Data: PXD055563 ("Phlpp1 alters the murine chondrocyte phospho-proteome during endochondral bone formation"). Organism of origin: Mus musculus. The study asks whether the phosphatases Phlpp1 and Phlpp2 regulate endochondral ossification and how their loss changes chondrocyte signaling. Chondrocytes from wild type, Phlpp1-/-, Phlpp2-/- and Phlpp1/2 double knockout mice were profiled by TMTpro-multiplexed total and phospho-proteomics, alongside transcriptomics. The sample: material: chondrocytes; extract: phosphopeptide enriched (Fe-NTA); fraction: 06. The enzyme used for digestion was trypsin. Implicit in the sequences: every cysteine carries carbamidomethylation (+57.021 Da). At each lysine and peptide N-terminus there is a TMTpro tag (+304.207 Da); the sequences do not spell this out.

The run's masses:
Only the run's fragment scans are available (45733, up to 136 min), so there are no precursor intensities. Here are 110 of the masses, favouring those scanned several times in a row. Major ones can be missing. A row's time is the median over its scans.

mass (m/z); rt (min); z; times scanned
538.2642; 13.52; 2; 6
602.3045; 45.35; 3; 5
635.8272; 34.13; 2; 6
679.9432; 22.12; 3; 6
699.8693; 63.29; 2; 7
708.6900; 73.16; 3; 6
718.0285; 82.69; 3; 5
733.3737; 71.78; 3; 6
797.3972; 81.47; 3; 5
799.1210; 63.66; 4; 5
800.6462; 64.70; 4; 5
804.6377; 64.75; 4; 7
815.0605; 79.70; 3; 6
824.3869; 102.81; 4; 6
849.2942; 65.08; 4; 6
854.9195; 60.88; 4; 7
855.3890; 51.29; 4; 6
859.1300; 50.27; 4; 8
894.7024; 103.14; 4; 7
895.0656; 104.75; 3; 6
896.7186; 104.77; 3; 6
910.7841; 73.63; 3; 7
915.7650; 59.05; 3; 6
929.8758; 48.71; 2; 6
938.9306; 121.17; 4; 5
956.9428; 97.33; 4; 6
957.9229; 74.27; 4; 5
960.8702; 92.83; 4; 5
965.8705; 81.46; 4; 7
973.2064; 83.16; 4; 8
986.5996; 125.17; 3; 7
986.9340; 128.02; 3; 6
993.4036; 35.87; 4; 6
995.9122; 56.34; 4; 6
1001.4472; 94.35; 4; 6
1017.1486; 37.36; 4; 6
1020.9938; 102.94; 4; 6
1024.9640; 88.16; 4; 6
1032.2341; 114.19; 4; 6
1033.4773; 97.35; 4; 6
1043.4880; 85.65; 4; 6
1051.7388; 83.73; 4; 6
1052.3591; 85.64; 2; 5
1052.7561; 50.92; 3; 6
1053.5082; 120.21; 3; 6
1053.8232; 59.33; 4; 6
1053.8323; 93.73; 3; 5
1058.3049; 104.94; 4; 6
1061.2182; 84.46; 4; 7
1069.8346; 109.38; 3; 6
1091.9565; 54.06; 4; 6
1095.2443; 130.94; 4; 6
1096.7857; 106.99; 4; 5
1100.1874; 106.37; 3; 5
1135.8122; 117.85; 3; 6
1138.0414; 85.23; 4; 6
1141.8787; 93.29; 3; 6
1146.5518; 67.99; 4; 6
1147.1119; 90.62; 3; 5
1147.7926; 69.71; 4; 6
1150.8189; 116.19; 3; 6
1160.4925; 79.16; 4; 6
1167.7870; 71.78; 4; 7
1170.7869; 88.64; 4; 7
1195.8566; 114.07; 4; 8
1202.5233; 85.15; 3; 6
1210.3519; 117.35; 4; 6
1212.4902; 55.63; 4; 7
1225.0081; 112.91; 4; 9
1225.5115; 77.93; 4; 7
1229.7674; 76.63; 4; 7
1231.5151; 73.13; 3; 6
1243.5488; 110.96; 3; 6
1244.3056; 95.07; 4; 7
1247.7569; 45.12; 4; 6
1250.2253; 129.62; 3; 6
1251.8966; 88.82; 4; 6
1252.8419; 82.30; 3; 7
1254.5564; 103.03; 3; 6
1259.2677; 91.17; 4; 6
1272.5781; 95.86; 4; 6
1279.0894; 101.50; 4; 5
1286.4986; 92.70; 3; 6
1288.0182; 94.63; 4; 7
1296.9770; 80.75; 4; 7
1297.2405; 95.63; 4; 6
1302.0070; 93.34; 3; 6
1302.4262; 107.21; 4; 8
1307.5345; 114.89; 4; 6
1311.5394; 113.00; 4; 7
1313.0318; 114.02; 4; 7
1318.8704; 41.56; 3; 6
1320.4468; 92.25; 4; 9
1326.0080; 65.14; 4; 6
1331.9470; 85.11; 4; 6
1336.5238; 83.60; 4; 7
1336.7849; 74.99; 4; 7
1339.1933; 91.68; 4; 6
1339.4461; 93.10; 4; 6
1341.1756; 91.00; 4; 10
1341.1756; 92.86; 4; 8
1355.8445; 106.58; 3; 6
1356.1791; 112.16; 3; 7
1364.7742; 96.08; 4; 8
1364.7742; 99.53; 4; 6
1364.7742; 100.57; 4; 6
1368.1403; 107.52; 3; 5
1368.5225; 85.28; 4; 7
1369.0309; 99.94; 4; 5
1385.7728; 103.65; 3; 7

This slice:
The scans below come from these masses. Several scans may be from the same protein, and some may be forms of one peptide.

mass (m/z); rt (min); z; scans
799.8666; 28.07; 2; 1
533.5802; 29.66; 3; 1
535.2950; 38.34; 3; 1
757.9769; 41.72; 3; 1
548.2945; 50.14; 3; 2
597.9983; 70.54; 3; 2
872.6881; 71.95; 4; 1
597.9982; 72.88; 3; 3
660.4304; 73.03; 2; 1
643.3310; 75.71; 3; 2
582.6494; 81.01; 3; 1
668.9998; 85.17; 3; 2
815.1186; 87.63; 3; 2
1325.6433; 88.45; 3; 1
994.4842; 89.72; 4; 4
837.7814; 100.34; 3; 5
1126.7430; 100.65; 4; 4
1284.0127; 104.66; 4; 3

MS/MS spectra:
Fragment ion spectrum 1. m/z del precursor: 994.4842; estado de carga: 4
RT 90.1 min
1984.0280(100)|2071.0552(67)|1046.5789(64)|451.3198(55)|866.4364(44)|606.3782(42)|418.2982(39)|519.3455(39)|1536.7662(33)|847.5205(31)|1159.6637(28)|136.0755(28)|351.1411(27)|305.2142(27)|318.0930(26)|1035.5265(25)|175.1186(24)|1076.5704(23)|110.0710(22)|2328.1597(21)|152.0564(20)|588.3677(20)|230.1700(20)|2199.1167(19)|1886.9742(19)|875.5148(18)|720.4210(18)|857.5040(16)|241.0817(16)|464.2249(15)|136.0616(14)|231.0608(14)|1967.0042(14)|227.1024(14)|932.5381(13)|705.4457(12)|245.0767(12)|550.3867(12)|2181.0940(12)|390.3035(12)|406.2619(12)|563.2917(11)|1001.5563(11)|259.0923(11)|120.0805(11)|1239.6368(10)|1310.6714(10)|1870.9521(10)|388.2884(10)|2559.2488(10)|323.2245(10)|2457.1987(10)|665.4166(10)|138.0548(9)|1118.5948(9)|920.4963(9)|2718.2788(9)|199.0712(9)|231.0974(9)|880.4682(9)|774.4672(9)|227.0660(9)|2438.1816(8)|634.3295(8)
ID: ITSVS(ph)TGNLCTEEQSPPPRPEAYPIPTQTYTR
Confidence in the match: fair
Other contenders: ITSVST(ph)GNLCTEEQSPPPRPEAYPIPTQTYTR, speculative
Source protein: Afadin (Afdn, Q9QZQ1)
Assigned peaks (first sequence): 175.1186 y1, 866.4364 y7, 1076.5704 y9, 1239.6368 y10, 1310.6714 y11, 1536.7662 y13, 1886.9742 y16, 1984.0280 y17, 2071.0552 y18, 2199.1167 y19, 2328.1597 y20, 2457.1987 y21, 2718.2788 y23, 418.2982 b1, 519.3455 b2, 606.3782 b3, 705.4457 b4, 1967.0042 y17-NH3, 2181.0940 y19-H2O, 588.3677 b3-H2O, 774.4672 b5-H3PO4, 875.5148 b6-H3PO4, 932.5381 b7-H3PO4, 1046.5789 b8-H3PO4, 1159.6637 b9-H3PO4, 390.3035 a1, 227.1024 PE internal, 231.0974 TE internal, 241.0817 EE-H2O internal, 259.0923 EE internal, 136.0755 imm. Y, 305.2142 whole tag

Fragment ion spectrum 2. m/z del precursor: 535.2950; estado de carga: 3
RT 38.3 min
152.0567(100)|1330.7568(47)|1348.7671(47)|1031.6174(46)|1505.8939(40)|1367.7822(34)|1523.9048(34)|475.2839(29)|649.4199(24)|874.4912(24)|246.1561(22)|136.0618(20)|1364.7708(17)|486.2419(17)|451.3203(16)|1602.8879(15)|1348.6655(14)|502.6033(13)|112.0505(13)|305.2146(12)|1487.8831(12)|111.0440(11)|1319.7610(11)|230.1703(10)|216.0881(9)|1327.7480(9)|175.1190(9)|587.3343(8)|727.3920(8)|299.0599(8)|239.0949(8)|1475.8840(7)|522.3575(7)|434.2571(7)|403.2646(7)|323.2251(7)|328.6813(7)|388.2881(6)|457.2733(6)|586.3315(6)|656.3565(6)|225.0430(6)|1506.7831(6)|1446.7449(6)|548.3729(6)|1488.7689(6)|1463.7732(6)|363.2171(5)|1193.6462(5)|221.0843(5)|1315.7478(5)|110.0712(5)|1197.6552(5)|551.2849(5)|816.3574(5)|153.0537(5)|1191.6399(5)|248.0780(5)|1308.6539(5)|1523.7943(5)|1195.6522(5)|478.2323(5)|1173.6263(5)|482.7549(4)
ID: ST(ph)PERPTK
Confidence in the match: fair
Other contenders: S(ph)TPERPTK, speculative
Source protein: TRIO and F-actin-binding protein (Triobp, Q99KW3)
Assigned peaks (first sequence): 451.3203 y1, 649.4199 y3, 403.2646 y4++, 1031.6174 y6, 478.2323 b5++, 475.2839 b2-H3PO4, 305.2146 whole tag

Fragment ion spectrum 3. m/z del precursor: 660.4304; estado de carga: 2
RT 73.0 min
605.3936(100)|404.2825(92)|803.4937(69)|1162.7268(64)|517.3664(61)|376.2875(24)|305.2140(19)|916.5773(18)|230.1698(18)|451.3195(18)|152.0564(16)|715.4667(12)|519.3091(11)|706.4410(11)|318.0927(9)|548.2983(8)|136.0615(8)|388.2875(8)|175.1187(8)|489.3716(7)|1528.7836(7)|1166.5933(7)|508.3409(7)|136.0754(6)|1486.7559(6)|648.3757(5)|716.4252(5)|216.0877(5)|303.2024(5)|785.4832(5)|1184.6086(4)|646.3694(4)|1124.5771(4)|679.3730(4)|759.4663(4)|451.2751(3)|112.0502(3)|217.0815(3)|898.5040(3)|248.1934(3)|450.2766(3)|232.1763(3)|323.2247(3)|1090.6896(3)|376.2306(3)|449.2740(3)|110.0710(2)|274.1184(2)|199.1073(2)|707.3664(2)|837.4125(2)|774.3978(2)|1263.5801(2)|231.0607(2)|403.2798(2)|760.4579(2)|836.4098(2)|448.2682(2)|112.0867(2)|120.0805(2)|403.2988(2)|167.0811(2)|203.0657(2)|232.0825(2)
ID: VIPTPGK
Confidence in the match: good
Source protein: Nucleolin (Ncl, P09405) (or a close relative)
Assigned peaks: 451.3195 y1, 508.3409 y2, 605.3936 y3, 706.4410 y4, 803.4937 y5, 916.5773 y6, 404.2825 b1, 517.3664 b2, 715.4667 b4, 785.4832 y5-H2O, 450.2766 y6-NH3++, 376.2875 a1, 489.3716 a2, 199.1073 PT internal, 305.2140 whole tag

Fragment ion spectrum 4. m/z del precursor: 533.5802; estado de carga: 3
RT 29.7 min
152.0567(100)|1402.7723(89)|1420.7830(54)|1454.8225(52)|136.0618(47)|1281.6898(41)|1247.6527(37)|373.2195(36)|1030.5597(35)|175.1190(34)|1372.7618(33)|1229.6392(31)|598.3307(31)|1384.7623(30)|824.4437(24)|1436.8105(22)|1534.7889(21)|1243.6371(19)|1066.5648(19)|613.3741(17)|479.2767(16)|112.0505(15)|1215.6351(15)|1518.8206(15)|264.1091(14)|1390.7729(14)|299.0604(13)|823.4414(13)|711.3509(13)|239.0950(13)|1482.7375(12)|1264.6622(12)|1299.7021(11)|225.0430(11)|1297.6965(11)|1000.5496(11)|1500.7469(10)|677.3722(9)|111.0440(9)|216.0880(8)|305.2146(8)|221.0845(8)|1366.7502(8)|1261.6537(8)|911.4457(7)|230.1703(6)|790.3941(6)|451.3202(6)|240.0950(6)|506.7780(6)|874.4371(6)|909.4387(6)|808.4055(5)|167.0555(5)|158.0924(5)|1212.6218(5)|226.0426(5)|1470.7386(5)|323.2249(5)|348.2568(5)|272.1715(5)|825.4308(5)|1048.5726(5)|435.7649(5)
ID: SSVSS(ph)RGT(ph)PTR
Confidence in the match: speculative
Other contenders: SSVS(ph)SRGT(ph)PTR, speculative; SSVS(ph)S(ph)RGTPTR, speculative
Source protein: Nuclear pore complex protein Nup133 (Nup133, Q8R0G9), if the peptide is right
Assigned peaks (first sequence): 175.1190 y1, 373.2195 y3, 479.2767 b2, 158.0924 y1-NH3, 305.2146 whole tag

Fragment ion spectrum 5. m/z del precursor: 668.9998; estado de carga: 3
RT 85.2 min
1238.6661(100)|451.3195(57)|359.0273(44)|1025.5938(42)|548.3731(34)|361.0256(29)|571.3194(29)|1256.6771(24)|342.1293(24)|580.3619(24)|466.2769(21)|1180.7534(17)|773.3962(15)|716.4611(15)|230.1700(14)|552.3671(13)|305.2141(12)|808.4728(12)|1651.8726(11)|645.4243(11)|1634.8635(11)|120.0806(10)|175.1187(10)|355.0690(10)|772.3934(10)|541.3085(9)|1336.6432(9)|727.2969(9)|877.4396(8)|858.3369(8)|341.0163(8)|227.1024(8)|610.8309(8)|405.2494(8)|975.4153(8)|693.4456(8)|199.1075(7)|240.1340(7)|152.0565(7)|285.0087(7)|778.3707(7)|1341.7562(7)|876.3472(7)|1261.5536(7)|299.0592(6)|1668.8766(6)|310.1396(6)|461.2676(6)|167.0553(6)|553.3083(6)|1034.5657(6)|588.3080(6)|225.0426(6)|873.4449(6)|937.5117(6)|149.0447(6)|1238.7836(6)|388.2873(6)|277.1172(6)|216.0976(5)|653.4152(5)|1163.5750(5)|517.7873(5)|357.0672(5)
ID: GS(ph)ESMVFETTTK
Confidence in the match: good
Other contenders: GSES(ph)MVFETTTK, speculative
Source protein: Nuclear pore complex protein Nup133 (Nup133, Q8R0G9)
Assigned peaks (first sequence): 451.3195 y1, 552.3671 y2, 653.4152 y3, 876.3472 b5, 975.4153 b6, 773.3962 y11-H3PO4++, 727.2969 b4-H2O, 778.3707 b5-H3PO4, 858.3369 b5-H2O, 877.4396 b6-H3PO4, 120.0806 imm. F, 305.2141 whole tag

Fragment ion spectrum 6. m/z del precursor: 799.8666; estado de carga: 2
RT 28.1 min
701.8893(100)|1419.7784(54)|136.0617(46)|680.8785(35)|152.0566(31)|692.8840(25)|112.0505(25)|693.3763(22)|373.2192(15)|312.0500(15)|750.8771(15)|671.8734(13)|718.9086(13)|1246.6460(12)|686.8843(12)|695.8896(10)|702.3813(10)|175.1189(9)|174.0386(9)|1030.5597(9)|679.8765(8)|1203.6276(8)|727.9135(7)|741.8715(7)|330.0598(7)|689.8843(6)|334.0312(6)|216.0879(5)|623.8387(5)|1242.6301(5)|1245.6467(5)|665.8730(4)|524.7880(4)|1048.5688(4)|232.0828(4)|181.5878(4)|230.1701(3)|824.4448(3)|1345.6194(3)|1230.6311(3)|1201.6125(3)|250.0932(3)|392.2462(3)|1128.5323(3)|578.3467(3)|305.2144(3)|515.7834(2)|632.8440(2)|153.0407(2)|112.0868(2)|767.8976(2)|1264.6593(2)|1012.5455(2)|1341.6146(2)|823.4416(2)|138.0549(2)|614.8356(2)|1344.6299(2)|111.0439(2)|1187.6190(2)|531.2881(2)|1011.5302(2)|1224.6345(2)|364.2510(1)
ID: SSVS(ph)S(ph)RGTPTR
Confidence in the match: tentative
Other contenders: SSVS(ph)SRGT(ph)PTR, speculative; SSVSS(ph)RGT(ph)PTR, speculative; SS(ph)VSS(ph)RGTPTR, speculative
Source protein: Nuclear pore complex protein Nup133 (Nup133, Q8R0G9), if the peptide is right
Assigned peaks (first sequence): 175.1189 y1, 373.2192 y3, 531.2881 y5, 392.2462 b1, 578.3467 b3, 1128.5323 b8-H3PO4, 364.2510 a1, 750.8771 parent-H3PO4++, 112.0868 imm. R-NH3, 305.2144 whole tag

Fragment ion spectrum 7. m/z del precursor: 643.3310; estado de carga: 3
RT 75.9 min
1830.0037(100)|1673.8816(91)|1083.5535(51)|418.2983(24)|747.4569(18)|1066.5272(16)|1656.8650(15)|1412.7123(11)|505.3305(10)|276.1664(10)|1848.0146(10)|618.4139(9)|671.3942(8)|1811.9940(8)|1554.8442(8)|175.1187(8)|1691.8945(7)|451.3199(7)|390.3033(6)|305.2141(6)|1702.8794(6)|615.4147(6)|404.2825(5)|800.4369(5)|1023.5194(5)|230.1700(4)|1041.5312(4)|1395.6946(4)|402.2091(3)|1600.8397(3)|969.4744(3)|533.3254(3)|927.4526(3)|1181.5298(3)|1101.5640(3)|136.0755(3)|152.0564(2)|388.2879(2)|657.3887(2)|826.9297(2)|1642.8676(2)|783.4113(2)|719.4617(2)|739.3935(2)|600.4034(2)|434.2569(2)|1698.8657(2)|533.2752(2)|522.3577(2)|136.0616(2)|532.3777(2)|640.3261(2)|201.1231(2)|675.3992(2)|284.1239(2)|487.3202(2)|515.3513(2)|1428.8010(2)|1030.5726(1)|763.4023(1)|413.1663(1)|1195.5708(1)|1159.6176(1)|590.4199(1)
ID: ISLEPGEELRGS(ph)TR
Confidence in the match: firm
Source protein: Adhesion G protein-coupled receptor A2 (Adgra2, Q91ZV8)
Assigned peaks: 175.1187 y1, 276.1664 y2, 1181.5298 y10, 418.2983 b1, 505.3305 b2, 618.4139 b3, 747.4569 b4, 1030.5726 b7, 1159.6176 b8, 1428.8010 b10, 402.2091 y4-H3PO4, 671.3942 y6-H3PO4, 800.4369 y7-H3PO4, 1083.5535 y10-H3PO4, 1412.7123 y13-H3PO4, 487.3202 b2-H2O, 600.4034 b3-H2O, 1554.8442 b12-H3PO4, 390.3033 a1, 590.4199 a3, 719.4617 a4, 284.1239 EPG internal, 413.1663 EPGE internal, 305.2141 whole tag

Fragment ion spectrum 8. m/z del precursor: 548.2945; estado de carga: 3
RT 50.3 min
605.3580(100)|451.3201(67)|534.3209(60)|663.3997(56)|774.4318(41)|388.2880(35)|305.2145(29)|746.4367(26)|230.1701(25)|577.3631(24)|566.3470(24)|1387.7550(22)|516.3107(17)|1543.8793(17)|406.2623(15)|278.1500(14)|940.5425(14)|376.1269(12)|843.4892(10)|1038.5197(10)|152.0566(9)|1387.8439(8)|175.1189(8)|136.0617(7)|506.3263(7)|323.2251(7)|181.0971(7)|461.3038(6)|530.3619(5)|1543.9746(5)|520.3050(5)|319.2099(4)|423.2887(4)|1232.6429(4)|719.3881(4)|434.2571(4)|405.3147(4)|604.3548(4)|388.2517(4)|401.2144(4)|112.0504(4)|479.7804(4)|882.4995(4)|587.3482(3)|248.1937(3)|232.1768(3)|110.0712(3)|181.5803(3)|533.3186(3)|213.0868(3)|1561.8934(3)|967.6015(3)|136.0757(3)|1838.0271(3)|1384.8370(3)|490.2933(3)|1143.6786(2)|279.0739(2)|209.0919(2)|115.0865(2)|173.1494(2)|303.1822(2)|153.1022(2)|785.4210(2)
ID: TQAPPT(ph)PDK
Confidence in the match: firm
Source protein: Solute carrier family 12 member 7 (Slc12a7, Q9WVL3)
Assigned peaks: 451.3201 y1, 566.3470 y2, 663.3997 y3, 1038.5197 y6, 406.2623 b1, 534.3209 b2, 605.3580 b3, 746.4367 y4-H3PO4, 843.4892 y5-H3PO4, 940.5425 y6-H3PO4, 516.3107 b2-H2O, 587.3482 b3-H2O, 882.4995 b6-H3PO4, 506.3263 a2, 577.3631 a3, 213.0868 PD internal, 279.0739 PT(ph) internal, 376.1269 PPT(ph) internal, 305.2145 whole tag

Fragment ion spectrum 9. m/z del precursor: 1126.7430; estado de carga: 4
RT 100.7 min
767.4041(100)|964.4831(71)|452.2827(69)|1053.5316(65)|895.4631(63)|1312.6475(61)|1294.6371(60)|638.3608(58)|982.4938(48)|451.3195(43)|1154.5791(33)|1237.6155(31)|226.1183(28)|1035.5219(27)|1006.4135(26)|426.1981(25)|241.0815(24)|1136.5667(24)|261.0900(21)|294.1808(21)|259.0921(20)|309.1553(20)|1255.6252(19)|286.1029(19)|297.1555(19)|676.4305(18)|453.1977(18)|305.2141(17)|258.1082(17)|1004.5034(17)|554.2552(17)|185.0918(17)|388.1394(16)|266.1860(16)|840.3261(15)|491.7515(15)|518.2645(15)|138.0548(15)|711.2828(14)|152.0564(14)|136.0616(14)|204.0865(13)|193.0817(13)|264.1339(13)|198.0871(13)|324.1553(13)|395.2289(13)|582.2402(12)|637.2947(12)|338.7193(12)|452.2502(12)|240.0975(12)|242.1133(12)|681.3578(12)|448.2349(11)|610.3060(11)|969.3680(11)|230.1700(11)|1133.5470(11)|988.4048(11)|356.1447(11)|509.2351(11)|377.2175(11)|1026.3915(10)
ID: FWEQSATTGPPVTTQGPPEEEEEEGTPTT(ph)PQAEGAMESS
Confidence in the match: tentative
Other contenders: FWEQSATTGPPVTTQGPPEEEEEEGT(ph)PTTPQAEGAMESS, speculative; FWEQSATTGPPVTTQGPPEEEEEEGTPT(ph)TPQAEGAMESS, speculative
Source protein: Zinc finger and BTB domain-containing protein 7B (Zbtb7b, Q64321)
Assigned peaks (first sequence): 193.0817 y2, 1006.4135 y10, 452.2827 b1, 638.3608 b2, 767.4041 b3, 895.4631 b4, 982.4938 b5, 1053.5316 b6, 1154.5791 b7, 1255.6252 b8, 1312.6475 b9, 988.4048 y10-H2O, 964.4831 b5-H2O, 1035.5219 b6-H2O, 1136.5667 b7-H2O, 1237.6155 b8-H2O, 1294.6371 b9-H2O, 226.1183 PQ internal, 240.0975 EQ-H2O internal, 241.0815 EE-H2O internal, 258.1082 EQ internal, 259.0921 EE internal, 261.0900 ME internal, 294.1808 PPV internal, 297.1555 PQA internal, 324.1553 PPE internal, 356.1447 PEE internal, 395.2289 PPVT internal, 426.1981 PQAE internal, 453.1977 PPEE internal, 554.2552 PQAEGA internal, 582.2402 PPEEE internal, 711.2828 PPEEEE internal, 305.2141 whole tag

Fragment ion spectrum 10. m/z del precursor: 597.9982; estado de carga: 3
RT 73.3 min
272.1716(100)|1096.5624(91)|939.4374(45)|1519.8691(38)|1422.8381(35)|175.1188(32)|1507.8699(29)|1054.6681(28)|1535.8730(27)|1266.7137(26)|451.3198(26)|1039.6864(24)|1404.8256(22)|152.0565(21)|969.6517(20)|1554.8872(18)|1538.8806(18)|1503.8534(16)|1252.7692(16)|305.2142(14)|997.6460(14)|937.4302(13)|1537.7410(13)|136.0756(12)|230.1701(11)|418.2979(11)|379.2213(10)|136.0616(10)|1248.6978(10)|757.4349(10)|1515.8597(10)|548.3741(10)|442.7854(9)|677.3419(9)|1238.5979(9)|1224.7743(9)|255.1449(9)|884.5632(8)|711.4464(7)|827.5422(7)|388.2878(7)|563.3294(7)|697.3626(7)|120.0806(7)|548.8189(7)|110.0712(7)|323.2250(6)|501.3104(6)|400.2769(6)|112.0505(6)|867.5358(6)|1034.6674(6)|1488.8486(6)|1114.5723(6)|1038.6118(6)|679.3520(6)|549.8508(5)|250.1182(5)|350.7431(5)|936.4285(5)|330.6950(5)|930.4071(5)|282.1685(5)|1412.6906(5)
ID: RGPLVGIGPTST(ph)PR
Confidence in the match: good
Other contenders: RGPLVGIGPTS(ph)TPR, speculative
Source protein: Nuclear pore complex protein Nup133 (Nup133, Q8R0G9)
Assigned peaks (first sequence): 175.1188 y1, 272.1716 y2, 827.5422 b5, 884.5632 b6, 442.7854 b6++, 997.6460 b7, 1054.6681 b8, 1252.7692 b10, 255.1449 y2-NH3, 697.3626 y7-H3PO4, 501.3104 b2-NH3, 711.4464 b4-NH3, 867.5358 b6-NH3, 1422.8381 b12-H3PO4, 969.6517 a7, 1224.7743 a10, 305.2142 whole tag

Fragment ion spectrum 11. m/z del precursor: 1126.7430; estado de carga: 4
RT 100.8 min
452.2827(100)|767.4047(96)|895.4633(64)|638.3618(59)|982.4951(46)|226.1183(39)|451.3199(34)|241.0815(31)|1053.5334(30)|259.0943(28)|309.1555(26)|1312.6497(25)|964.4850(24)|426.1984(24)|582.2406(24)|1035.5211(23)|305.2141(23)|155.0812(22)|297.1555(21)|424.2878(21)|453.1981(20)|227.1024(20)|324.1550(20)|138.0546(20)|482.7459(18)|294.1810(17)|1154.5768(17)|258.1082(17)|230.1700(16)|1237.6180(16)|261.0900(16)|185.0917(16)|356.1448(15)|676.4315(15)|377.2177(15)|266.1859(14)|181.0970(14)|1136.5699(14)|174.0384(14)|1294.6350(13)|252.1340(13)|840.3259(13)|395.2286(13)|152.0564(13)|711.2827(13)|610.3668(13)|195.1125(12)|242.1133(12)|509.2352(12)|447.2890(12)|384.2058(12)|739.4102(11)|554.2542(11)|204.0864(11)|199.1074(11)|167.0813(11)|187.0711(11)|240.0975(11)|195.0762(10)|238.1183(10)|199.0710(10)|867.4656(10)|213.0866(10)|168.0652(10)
ID: FWEQSATTGPPVTTQGPPEEEEEEGTPTTPQAEGAMESS(ph)
Confidence in the match: speculative
Other contenders: FWEQSATTGPPVTTQGPPEEEEEEGTPTTPQAEGAMES(ph)S, speculative; FWEQSATTGPPVTTQGPPEEEEEEGTPTT(ph)PQAEGAMESS, speculative
Source protein: Zinc finger and BTB domain-containing protein 7B (Zbtb7b, Q64321), if the peptide is right
Assigned peaks (first sequence): 452.2827 b1, 638.3618 b2, 767.4047 b3, 895.4633 b4, 982.4951 b5, 1053.5334 b6, 1154.5768 b7, 1312.6497 b9, 964.4850 b5-H2O, 1035.5211 b6-H2O, 1136.5699 b7-H2O, 1237.6180 b8-H2O, 1294.6350 b9-H2O, 424.2878 a1, 610.3668 a2, 739.4102 a3, 867.4656 a4, 155.0812 GP internal, 181.0970 TP-H2O internal, 187.0711 EG internal, 195.1125 PP internal, 199.1074 TP internal, 226.1183 PQ internal, 227.1024 PE internal, 240.0975 EQ-H2O internal, 241.0815 EE-H2O internal, 252.1340 GPP internal, 258.1082 EQ internal, 259.0943 EE internal, 261.0900 ME internal, 294.1810 PPV internal, 297.1555 PQA internal, 324.1550 PPE internal, 356.1448 PEE internal, 395.2286 PPVT internal, 426.1984 PQAE internal, 453.1981 PPEE internal, 554.2542 PQAEGA internal, 582.2406 PPEEE internal, 711.2827 PPEEEE internal, 305.2141 whole tag

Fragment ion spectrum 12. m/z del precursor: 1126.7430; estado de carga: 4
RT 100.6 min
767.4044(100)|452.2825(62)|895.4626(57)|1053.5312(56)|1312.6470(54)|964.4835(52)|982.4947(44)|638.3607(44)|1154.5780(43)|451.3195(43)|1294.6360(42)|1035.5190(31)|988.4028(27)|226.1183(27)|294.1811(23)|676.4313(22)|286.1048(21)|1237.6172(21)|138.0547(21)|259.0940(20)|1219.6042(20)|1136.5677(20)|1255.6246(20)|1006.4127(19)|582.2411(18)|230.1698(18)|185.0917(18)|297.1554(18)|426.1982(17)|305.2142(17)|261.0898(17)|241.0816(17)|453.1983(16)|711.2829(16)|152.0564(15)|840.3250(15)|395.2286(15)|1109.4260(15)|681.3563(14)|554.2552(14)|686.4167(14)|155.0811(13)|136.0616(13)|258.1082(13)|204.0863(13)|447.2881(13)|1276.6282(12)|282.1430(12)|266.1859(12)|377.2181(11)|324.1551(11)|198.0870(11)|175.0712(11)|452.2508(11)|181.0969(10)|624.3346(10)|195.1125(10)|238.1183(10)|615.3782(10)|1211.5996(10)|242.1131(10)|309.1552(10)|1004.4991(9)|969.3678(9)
ID: FWEQSATTGPPVTTQGPPEEEEEEGTPTT(ph)PQAEGAMESS
Confidence in the match: speculative
Other contenders: FWEQSATTGPPVTTQGPPEEEEEEGT(ph)PTTPQAEGAMESS, speculative; FWEQSATTGPPVTTQGPPEEEEEEGTPTTPQAEGAMESS(ph), speculative; FWEQSATTGPPVTTQGPPEEEEEEGTPT(ph)TPQAEGAMESS, speculative
Source protein: Zinc finger and BTB domain-containing protein 7B (Zbtb7b, Q64321), if the peptide is right
Assigned peaks (first sequence): 1006.4127 y10, 452.2825 b1, 638.3607 b2, 767.4044 b3, 895.4626 b4, 982.4947 b5, 1053.5312 b6, 1154.5780 b7, 1255.6246 b8, 1312.6470 b9, 175.0712 y2-H2O, 988.4028 y10-H2O, 964.4835 b5-H2O, 1035.5190 b6-H2O, 1136.5677 b7-H2O, 1237.6172 b8-H2O, 1294.6360 b9-H2O, 155.0811 GP internal, 195.1125 PP internal, 226.1183 PQ internal, 241.0816 EE-H2O internal, 258.1082 EQ internal, 259.0940 EE internal, 261.0898 ME internal, 294.1811 PPV internal, 297.1554 PQA internal, 324.1551 PPE internal, 395.2286 PPVT internal, 426.1982 PQAE internal, 453.1983 PPEE internal, 554.2552 PQAEGA internal, 582.2411 PPEEE internal, 624.3346 PPVTTQ internal, 711.2829 PPEEEE internal, 305.2142 whole tag

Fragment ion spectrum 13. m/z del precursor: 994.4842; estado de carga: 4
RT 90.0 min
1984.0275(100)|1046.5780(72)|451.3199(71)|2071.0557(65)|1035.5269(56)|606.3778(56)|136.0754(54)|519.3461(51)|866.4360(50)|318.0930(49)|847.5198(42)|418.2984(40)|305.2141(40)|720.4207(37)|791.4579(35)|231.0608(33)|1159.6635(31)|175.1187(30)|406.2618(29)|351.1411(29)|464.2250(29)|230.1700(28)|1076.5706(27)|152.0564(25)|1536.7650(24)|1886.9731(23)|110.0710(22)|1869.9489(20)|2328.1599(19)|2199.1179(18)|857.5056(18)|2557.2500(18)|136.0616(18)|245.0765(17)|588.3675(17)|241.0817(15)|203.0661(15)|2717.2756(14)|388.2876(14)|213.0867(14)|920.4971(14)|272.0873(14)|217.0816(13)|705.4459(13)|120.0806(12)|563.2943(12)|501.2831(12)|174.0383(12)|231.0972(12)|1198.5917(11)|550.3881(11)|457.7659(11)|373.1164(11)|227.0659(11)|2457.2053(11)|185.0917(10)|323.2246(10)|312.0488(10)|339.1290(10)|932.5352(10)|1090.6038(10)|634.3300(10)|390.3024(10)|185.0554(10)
ID: ITSVS(ph)TGNLCTEEQSPPPRPEAYPIPTQTYTR
Confidence in the match: fair
Other contenders: ITSVST(ph)GNLCTEEQSPPPRPEAYPIPTQTYTR, speculative
Source protein: Afadin (Afdn, Q9QZQ1)
Assigned peaks (first sequence): 175.1187 y1, 866.4360 y7, 1076.5706 y9, 1536.7650 y13, 1886.9731 y16, 1984.0275 y17, 2071.0557 y18, 2199.1179 y19, 2328.1599 y20, 2457.2053 y21, 418.2984 b1, 519.3461 b2, 606.3778 b3, 705.4459 b4, 1869.9489 y16-NH3, 588.3675 b3-H2O, 932.5352 b7-H3PO4, 1046.5780 b8-H3PO4, 1159.6635 b9-H3PO4, 390.3024 a1, 185.0917 SP internal, 213.0867 TE-H2O internal, 231.0972 TE internal, 136.0754 imm. Y, 305.2141 whole tag

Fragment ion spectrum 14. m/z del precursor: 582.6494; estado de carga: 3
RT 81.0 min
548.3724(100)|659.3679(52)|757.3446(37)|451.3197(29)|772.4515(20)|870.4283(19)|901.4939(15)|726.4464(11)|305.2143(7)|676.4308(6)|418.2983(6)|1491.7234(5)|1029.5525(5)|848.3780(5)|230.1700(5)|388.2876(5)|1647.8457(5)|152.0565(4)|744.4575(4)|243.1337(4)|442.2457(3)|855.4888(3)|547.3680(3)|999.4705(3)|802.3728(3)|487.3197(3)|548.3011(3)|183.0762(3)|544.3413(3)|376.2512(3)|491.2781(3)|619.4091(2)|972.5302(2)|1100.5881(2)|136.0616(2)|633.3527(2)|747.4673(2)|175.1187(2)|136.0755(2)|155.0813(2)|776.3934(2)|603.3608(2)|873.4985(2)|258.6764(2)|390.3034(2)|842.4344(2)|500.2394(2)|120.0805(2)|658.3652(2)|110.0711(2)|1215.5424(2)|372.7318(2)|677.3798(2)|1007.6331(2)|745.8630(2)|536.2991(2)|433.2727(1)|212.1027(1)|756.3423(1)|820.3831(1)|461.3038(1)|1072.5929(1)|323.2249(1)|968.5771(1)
ID: LS(ph)GDLEAGAPK
Confidence in the match: firm
Source protein: Treacle protein (Tcof1, O08784)
Assigned peaks: 451.3197 y1, 548.3724 y2, 619.4091 y3, 676.4308 y4, 747.4673 y5, 418.2983 b1, 757.3446 b4, 870.4283 b5, 999.4705 b6, 487.3197 b2-H3PO4, 544.3413 b3-H3PO4, 659.3679 b4-H3PO4, 772.4515 b5-H3PO4, 901.4939 b6-H3PO4, 972.5302 b7-H3PO4, 1029.5525 b8-H3PO4, 1100.5881 b9-H3PO4, 390.3034 a1, 842.4344 a5, 243.1337 LE internal, 305.2143 whole tag

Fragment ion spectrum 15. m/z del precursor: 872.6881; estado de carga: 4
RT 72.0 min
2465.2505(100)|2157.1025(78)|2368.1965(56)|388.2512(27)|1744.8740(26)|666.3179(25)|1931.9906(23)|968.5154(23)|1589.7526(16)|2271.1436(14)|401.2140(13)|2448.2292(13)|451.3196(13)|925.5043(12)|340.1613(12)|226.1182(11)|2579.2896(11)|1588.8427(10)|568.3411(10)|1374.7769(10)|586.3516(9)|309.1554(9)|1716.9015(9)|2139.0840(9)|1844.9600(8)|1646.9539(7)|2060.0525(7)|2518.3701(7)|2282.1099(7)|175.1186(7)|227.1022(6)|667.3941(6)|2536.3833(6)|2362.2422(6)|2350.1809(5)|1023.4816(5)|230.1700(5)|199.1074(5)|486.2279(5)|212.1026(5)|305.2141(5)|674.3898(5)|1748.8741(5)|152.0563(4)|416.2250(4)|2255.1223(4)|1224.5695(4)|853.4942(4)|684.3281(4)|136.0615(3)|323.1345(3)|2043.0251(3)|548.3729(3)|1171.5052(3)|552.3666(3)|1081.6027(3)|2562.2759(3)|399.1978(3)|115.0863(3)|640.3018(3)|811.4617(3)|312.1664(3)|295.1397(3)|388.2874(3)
ID: T(ph)PTPQNPPNPQSQQSTLYRPPSSLAPGSR
Confidence in the match: firm
Source protein: Protein sidekick-2 (Sdk2, Q6V4S5)
Assigned peaks: 175.1186 y1, 416.2250 y4, 968.5154 y10, 1588.8427 y15, 1716.9015 y16, 1844.9600 y17, 1931.9906 y18, 2060.0525 y19, 2157.1025 y20, 2271.1436 y21, 2368.1965 y22, 2465.2505 y23, 2579.2896 y24, 486.2279 b1, 684.3281 b3, 1023.4816 b6, 399.1978 y4-NH3, 2043.0251 y19-NH3, 2139.0840 y20-H2O, 2350.1809 y22-H2O, 2448.2292 y23-NH3, 2562.2759 y24-NH3, 586.3516 b3-H3PO4, 666.3179 b3-H2O, 811.4617 b5-H3PO4, 925.5043 b6-H3PO4, 199.1074 PT internal, 212.1026 NP internal, 226.1182 PQ internal, 309.1554 NPP internal, 340.1613 PQN internal, 305.2141 whole tag

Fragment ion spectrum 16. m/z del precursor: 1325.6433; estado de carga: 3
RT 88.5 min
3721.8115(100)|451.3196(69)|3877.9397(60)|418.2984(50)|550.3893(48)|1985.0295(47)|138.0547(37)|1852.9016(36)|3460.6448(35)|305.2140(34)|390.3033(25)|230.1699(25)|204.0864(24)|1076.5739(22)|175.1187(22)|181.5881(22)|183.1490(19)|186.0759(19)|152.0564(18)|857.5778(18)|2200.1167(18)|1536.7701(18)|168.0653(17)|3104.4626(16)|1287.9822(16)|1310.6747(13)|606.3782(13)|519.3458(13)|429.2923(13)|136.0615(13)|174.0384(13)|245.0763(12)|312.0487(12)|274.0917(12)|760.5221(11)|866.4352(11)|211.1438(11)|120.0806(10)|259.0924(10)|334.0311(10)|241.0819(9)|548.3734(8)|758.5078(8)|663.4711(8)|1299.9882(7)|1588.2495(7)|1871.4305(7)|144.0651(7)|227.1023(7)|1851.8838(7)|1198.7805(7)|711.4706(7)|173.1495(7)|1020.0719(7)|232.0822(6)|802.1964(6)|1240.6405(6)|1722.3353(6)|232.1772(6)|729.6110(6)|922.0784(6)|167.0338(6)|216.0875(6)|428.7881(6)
ID: ITSVS(ph)TGNLCTEEQSPPPRPEAYPIPTQTYTR
Confidence in the match: tentative
Other contenders: ITSVST(ph)GNLCTEEQSPPPRPEAYPIPTQTYTR, speculative; ITSVSTGNLCTEEQS(ph)PPPRPEAYPIPTQTYTR, speculative
Source protein: Afadin (Afdn, Q9QZQ1)
Assigned peaks (first sequence): 175.1187 y1, 866.4352 y7, 1076.5739 y9, 1310.6747 y11, 1536.7701 y13, 418.2984 b1, 519.3458 b2, 606.3782 b3, 390.3033 a1, 305.2140 whole tag

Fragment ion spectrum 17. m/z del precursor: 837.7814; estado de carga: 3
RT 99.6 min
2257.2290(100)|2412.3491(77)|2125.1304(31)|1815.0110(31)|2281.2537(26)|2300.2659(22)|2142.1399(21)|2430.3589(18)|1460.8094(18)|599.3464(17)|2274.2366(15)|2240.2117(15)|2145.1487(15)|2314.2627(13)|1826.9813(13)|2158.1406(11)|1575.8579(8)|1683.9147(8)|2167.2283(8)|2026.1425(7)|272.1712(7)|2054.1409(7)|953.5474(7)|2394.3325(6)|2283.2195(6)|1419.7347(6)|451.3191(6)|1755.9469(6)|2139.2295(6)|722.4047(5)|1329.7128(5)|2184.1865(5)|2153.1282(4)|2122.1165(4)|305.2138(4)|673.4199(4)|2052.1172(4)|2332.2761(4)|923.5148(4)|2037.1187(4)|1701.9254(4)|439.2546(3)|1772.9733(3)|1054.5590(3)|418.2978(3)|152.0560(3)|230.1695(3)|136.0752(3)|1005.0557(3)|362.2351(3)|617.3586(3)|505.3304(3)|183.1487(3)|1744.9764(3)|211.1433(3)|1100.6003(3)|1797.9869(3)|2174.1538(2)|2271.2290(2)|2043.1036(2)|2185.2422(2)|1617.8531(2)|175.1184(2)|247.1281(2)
ID: GPAS(ph)PTRPAAPRPTEAPLLDL
Confidence in the match: good
Source protein: Isoform 6 of Dynamin-1 (Dnm1, P39053-6)
Assigned peaks: 247.1281 y2, 1460.8094 y14, 1815.0110 y17, 362.2351 b1, 722.4047 y14-NH3++, 1797.9869 y17-NH3, 2052.1172 y20-H3PO4, 599.3464 b4-H3PO4, 953.5474 b7-H3PO4, 1772.9733 b15-H3PO4, 2054.1409 b18-H3PO4, 2167.2283 b19-H3PO4, 305.2138 whole tag

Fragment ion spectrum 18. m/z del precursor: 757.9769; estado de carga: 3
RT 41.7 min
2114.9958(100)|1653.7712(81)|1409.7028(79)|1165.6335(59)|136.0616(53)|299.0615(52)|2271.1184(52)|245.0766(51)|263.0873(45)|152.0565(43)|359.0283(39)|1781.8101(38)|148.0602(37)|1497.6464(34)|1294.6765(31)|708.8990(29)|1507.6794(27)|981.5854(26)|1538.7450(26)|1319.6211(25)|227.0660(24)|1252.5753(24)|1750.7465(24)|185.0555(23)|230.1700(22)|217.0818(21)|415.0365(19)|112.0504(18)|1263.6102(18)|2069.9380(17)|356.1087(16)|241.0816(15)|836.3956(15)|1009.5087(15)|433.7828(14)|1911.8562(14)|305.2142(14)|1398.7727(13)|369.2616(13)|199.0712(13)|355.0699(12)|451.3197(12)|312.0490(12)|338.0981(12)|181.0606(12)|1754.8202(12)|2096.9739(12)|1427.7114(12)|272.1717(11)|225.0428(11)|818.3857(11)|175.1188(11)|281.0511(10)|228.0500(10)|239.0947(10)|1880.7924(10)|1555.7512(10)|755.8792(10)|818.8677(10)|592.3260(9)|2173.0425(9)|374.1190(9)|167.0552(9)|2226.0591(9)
ID: KEDS(ph)DEDEDEEDE
Confidence in the match: firm
Source protein: Nucleolin (Ncl, P09405)
Assigned peaks: 148.0602 y1, 263.0873 y2, 369.2616 b1++, 433.7828 b2++, 981.5854 b3, 1263.6102 b5, 1507.6794 b7, 818.8677 b8++, 1880.7924 b10, 245.0766 y2-H2O, 374.1190 y3-H2O, 1165.6335 b5-H3PO4, 1294.6765 b6-H3PO4, 1409.7028 b7-H3PO4, 1538.7450 b8-H3PO4, 1653.7712 b9-H3PO4, 1911.8562 b11-H3PO4, 305.2142 whole tag

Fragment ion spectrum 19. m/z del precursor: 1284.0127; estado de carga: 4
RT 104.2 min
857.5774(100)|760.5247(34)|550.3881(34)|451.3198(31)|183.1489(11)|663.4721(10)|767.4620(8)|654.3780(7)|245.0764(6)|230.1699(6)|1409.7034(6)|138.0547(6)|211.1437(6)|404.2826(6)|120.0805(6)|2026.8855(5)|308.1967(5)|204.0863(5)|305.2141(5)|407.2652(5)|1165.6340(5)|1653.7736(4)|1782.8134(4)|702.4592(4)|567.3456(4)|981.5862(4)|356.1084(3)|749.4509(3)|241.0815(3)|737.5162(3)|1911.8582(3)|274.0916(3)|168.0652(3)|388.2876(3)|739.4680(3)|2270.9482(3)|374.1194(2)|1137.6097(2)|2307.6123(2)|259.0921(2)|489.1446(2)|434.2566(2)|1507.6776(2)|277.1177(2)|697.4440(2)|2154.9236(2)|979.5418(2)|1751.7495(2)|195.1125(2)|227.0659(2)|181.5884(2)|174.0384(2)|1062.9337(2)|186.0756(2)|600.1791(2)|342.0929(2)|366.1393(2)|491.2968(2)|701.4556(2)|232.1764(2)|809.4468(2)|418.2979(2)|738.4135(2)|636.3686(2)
ID: KEDS(ph)DEDEDEEDEDDS(ph)DEDEDDEEEDEFEPPIVK
Confidence in the match: good
Source protein: Nucleolin (Ncl, P09405)
Assigned peaks: 451.3198 y1, 550.3881 y2, 663.4721 y3, 760.5247 y4, 857.5774 y5, 567.3456 y7++, 737.5162 b1, 981.5862 b3, 491.2968 b3++, 1507.6776 b7, 1751.7495 b9, 1062.9337 b12++, 1165.6340 b5-H3PO4, 1409.7034 b7-H3PO4, 1653.7736 b9-H3PO4, 1782.8134 b10-H3PO4, 1911.8582 b11-H3PO4, 2026.8855 b12-H3PO4, 2270.9482 b14-H3PO4, 183.1489 PI-CO internal, 195.1125 PP internal, 211.1437 PI internal, 227.0659 ED-H2O internal, 241.0815 EE-H2O internal, 245.0764 ED internal, 259.0921 EE internal, 277.1177 EF internal, 308.1967 PPI internal, 356.1084 EDE-H2O internal, 374.1194 EDE internal, 407.2652 PPIV internal, 489.1446 DEDE internal, 120.0805 imm. F, 305.2141 whole tag

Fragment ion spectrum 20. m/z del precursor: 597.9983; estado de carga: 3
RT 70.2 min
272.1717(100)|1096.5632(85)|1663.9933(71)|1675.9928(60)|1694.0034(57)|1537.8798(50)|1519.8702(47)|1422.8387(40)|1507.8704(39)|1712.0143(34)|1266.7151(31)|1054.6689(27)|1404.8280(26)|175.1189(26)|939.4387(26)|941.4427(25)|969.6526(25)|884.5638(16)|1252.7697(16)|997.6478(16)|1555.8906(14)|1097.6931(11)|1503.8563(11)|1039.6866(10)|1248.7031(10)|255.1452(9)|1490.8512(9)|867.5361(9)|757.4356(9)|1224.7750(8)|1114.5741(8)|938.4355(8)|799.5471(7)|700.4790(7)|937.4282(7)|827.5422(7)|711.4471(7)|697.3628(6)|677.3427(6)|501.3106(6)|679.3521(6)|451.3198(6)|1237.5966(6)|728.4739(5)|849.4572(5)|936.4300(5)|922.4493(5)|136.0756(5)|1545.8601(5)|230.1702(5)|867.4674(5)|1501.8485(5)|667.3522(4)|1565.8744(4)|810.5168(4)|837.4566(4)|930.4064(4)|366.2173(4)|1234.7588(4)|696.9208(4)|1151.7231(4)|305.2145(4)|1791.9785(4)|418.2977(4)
Same precursor as scan 10, but 3 min earlier. Shared peaks include scan 10's b5, b6, b7, b8, b10, y1 and y2.
ID: RGPLVGIGPTST(ph)PR
Confidence in the match: good
Other contenders: RGPLVGIGPTS(ph)TPR, speculative
Source protein: Nuclear pore complex protein Nup133 (Nup133, Q8R0G9)
Assigned peaks (first sequence): 175.1189 y1, 272.1717 y2, 728.4739 b4, 827.5422 b5, 884.5638 b6, 997.6478 b7, 1054.6689 b8, 1151.7231 b9, 1252.7697 b10, 255.1452 y2-NH3, 697.3628 y7-H3PO4, 867.4674 y9-H3PO4, 501.3106 b2-NH3, 711.4471 b4-NH3, 810.5168 b5-NH3, 867.5361 b6-NH3, 1234.7588 b10-H2O, 1422.8387 b12-H3PO4, 700.4790 a4, 799.5471 a5, 969.6526 a7, 1224.7750 a10, 1791.9785 parent, 305.2145 whole tag

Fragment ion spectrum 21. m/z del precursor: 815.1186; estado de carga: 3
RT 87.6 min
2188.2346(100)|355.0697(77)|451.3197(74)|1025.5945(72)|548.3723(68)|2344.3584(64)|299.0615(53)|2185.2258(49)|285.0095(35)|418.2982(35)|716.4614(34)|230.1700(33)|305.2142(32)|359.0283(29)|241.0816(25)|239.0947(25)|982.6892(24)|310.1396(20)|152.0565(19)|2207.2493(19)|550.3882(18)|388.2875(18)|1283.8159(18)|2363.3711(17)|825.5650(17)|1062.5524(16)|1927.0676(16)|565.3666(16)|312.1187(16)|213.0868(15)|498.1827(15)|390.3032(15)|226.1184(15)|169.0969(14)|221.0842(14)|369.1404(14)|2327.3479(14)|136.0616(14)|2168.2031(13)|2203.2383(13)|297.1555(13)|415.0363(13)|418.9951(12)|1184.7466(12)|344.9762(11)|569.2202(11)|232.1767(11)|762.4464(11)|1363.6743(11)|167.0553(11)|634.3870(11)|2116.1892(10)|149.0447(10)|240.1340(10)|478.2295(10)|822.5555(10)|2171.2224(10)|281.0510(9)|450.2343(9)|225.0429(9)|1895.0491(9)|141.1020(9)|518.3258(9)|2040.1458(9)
ID: LFS(ph)QGQDVSDKVK
Confidence in the match: firm
Source protein: Afadin (Afdn, Q9QZQ1)
Assigned peaks: 451.3197 y1, 550.3882 y2, 982.6892 y3, 1184.7466 y5, 1283.8159 y6, 418.2982 b1, 565.3666 b2, 634.3870 b3-H3PO4, 762.4464 b4-H3PO4, 1062.5524 b7-H3PO4, 1363.6743 b10-H3PO4, 1895.0491 b12-H3PO4, 390.3032 a1, 305.2142 whole tag

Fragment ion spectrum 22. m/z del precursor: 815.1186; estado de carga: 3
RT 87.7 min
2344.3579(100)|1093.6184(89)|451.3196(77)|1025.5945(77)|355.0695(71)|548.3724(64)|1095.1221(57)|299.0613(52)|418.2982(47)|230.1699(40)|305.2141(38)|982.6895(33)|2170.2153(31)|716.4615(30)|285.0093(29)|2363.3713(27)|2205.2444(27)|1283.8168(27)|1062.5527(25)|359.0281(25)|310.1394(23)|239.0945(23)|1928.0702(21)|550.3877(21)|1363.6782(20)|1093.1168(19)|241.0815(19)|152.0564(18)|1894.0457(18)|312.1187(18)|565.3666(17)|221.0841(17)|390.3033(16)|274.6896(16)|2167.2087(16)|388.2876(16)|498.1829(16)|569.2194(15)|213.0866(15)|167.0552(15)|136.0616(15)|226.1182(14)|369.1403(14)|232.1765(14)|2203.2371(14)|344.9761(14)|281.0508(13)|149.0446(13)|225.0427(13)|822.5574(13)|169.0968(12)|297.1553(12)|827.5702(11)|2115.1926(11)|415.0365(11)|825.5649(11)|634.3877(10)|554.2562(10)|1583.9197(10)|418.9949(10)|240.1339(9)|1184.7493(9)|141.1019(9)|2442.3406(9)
Same precursor as scan 21 and at about the same time. The peaks in common include that scan's b1, b2, y1, y2, y3, y5 and y6.
ID: LFS(ph)QGQDVSDKVK
Confidence in the match: firm
Source protein: Afadin (Afdn, Q9QZQ1)
Assigned peaks: 451.3196 y1, 550.3877 y2, 982.6895 y3, 1184.7493 y5, 1283.8168 y6, 1583.9197 y9, 418.2982 b1, 565.3666 b2, 1928.0702 y12-H3PO4, 634.3877 b3-H3PO4, 1062.5527 b7-H3PO4, 1363.6782 b10-H3PO4, 390.3033 a1, 305.2141 whole tag

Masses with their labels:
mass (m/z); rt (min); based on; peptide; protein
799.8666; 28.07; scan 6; SSVS(ph)S(ph)RGTPTR (only a guess); Nup133, if the peptide is right
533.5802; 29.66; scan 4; SSVSS(ph)RGT(ph)PTR (only a guess); Nup133, if the peptide is right
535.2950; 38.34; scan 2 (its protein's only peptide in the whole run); ST(ph)PERPTK (site uncertain); Triobp (rests on one peptide)
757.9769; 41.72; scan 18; KEDS(ph)DEDEDEEDE; Ncl
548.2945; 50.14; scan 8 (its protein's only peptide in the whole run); TQAPPT(ph)PDK; Slc12a7 (rests on one peptide)
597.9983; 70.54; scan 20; RGPLVGIGPTST(ph)PR (site uncertain); Nup133
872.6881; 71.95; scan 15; T(ph)PTPQNPPNPQSQQSTLYRPPSSLAPGSR; Sdk2
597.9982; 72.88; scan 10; RGPLVGIGPTST(ph)PR (site uncertain); Nup133
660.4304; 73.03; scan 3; VIPTPGK; Ncl (or a close relative)
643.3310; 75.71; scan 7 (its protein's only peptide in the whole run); ISLEPGEELRGS(ph)TR; Adgra2 (rests on one peptide)
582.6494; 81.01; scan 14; LS(ph)GDLEAGAPK; Tcof1
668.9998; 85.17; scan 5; GS(ph)ESMVFETTTK (site uncertain); Nup133
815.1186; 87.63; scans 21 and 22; LFS(ph)QGQDVSDKVK; Afdn
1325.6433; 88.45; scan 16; ITSVS(ph)TGNLCTEEQSPPPRPEAYPIPTQTYTR (site uncertain); Afdn
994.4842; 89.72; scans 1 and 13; ITSVS(ph)TGNLCTEEQSPPPRPEAYPIPTQTYTR (site uncertain); Afdn
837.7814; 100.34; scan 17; GPAS(ph)PTRPAAPRPTEAPLLDL; Dnm1
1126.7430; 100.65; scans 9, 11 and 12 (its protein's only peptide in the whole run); FWEQSATTGPPVTTQGPPEEEEEEGTPTT(ph)PQAEGAMESS (site uncertain); Zbtb7b (rests on one peptide)
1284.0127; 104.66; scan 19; KEDS(ph)DEDEDEEDEDDS(ph)DEDEDDEEEDEFEPPIVK; Ncl

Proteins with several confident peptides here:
- Scans 1, 13, 16, 21 and 22: 2 peptides of Afadin (Afdn, Q9QZQ1). These scans cover residues 1197-1228 and 1793-1805 of its 1820 residues.
- Scans 3, 18 and 19: 3 peptides of Nucleolin (Ncl, P09405). These scans cover residues 103-109 and 142-175 of its 707 residues. 1 of the peptides could also come from a close relative.
- Scans 5, 10 and 20: 2 peptides of Nuclear pore complex protein Nup133 (Nup133, Q8R0G9). These scans cover residues 17-30 and 497-508 of its 1155 residues. Scans 4 and 6 may belong here too.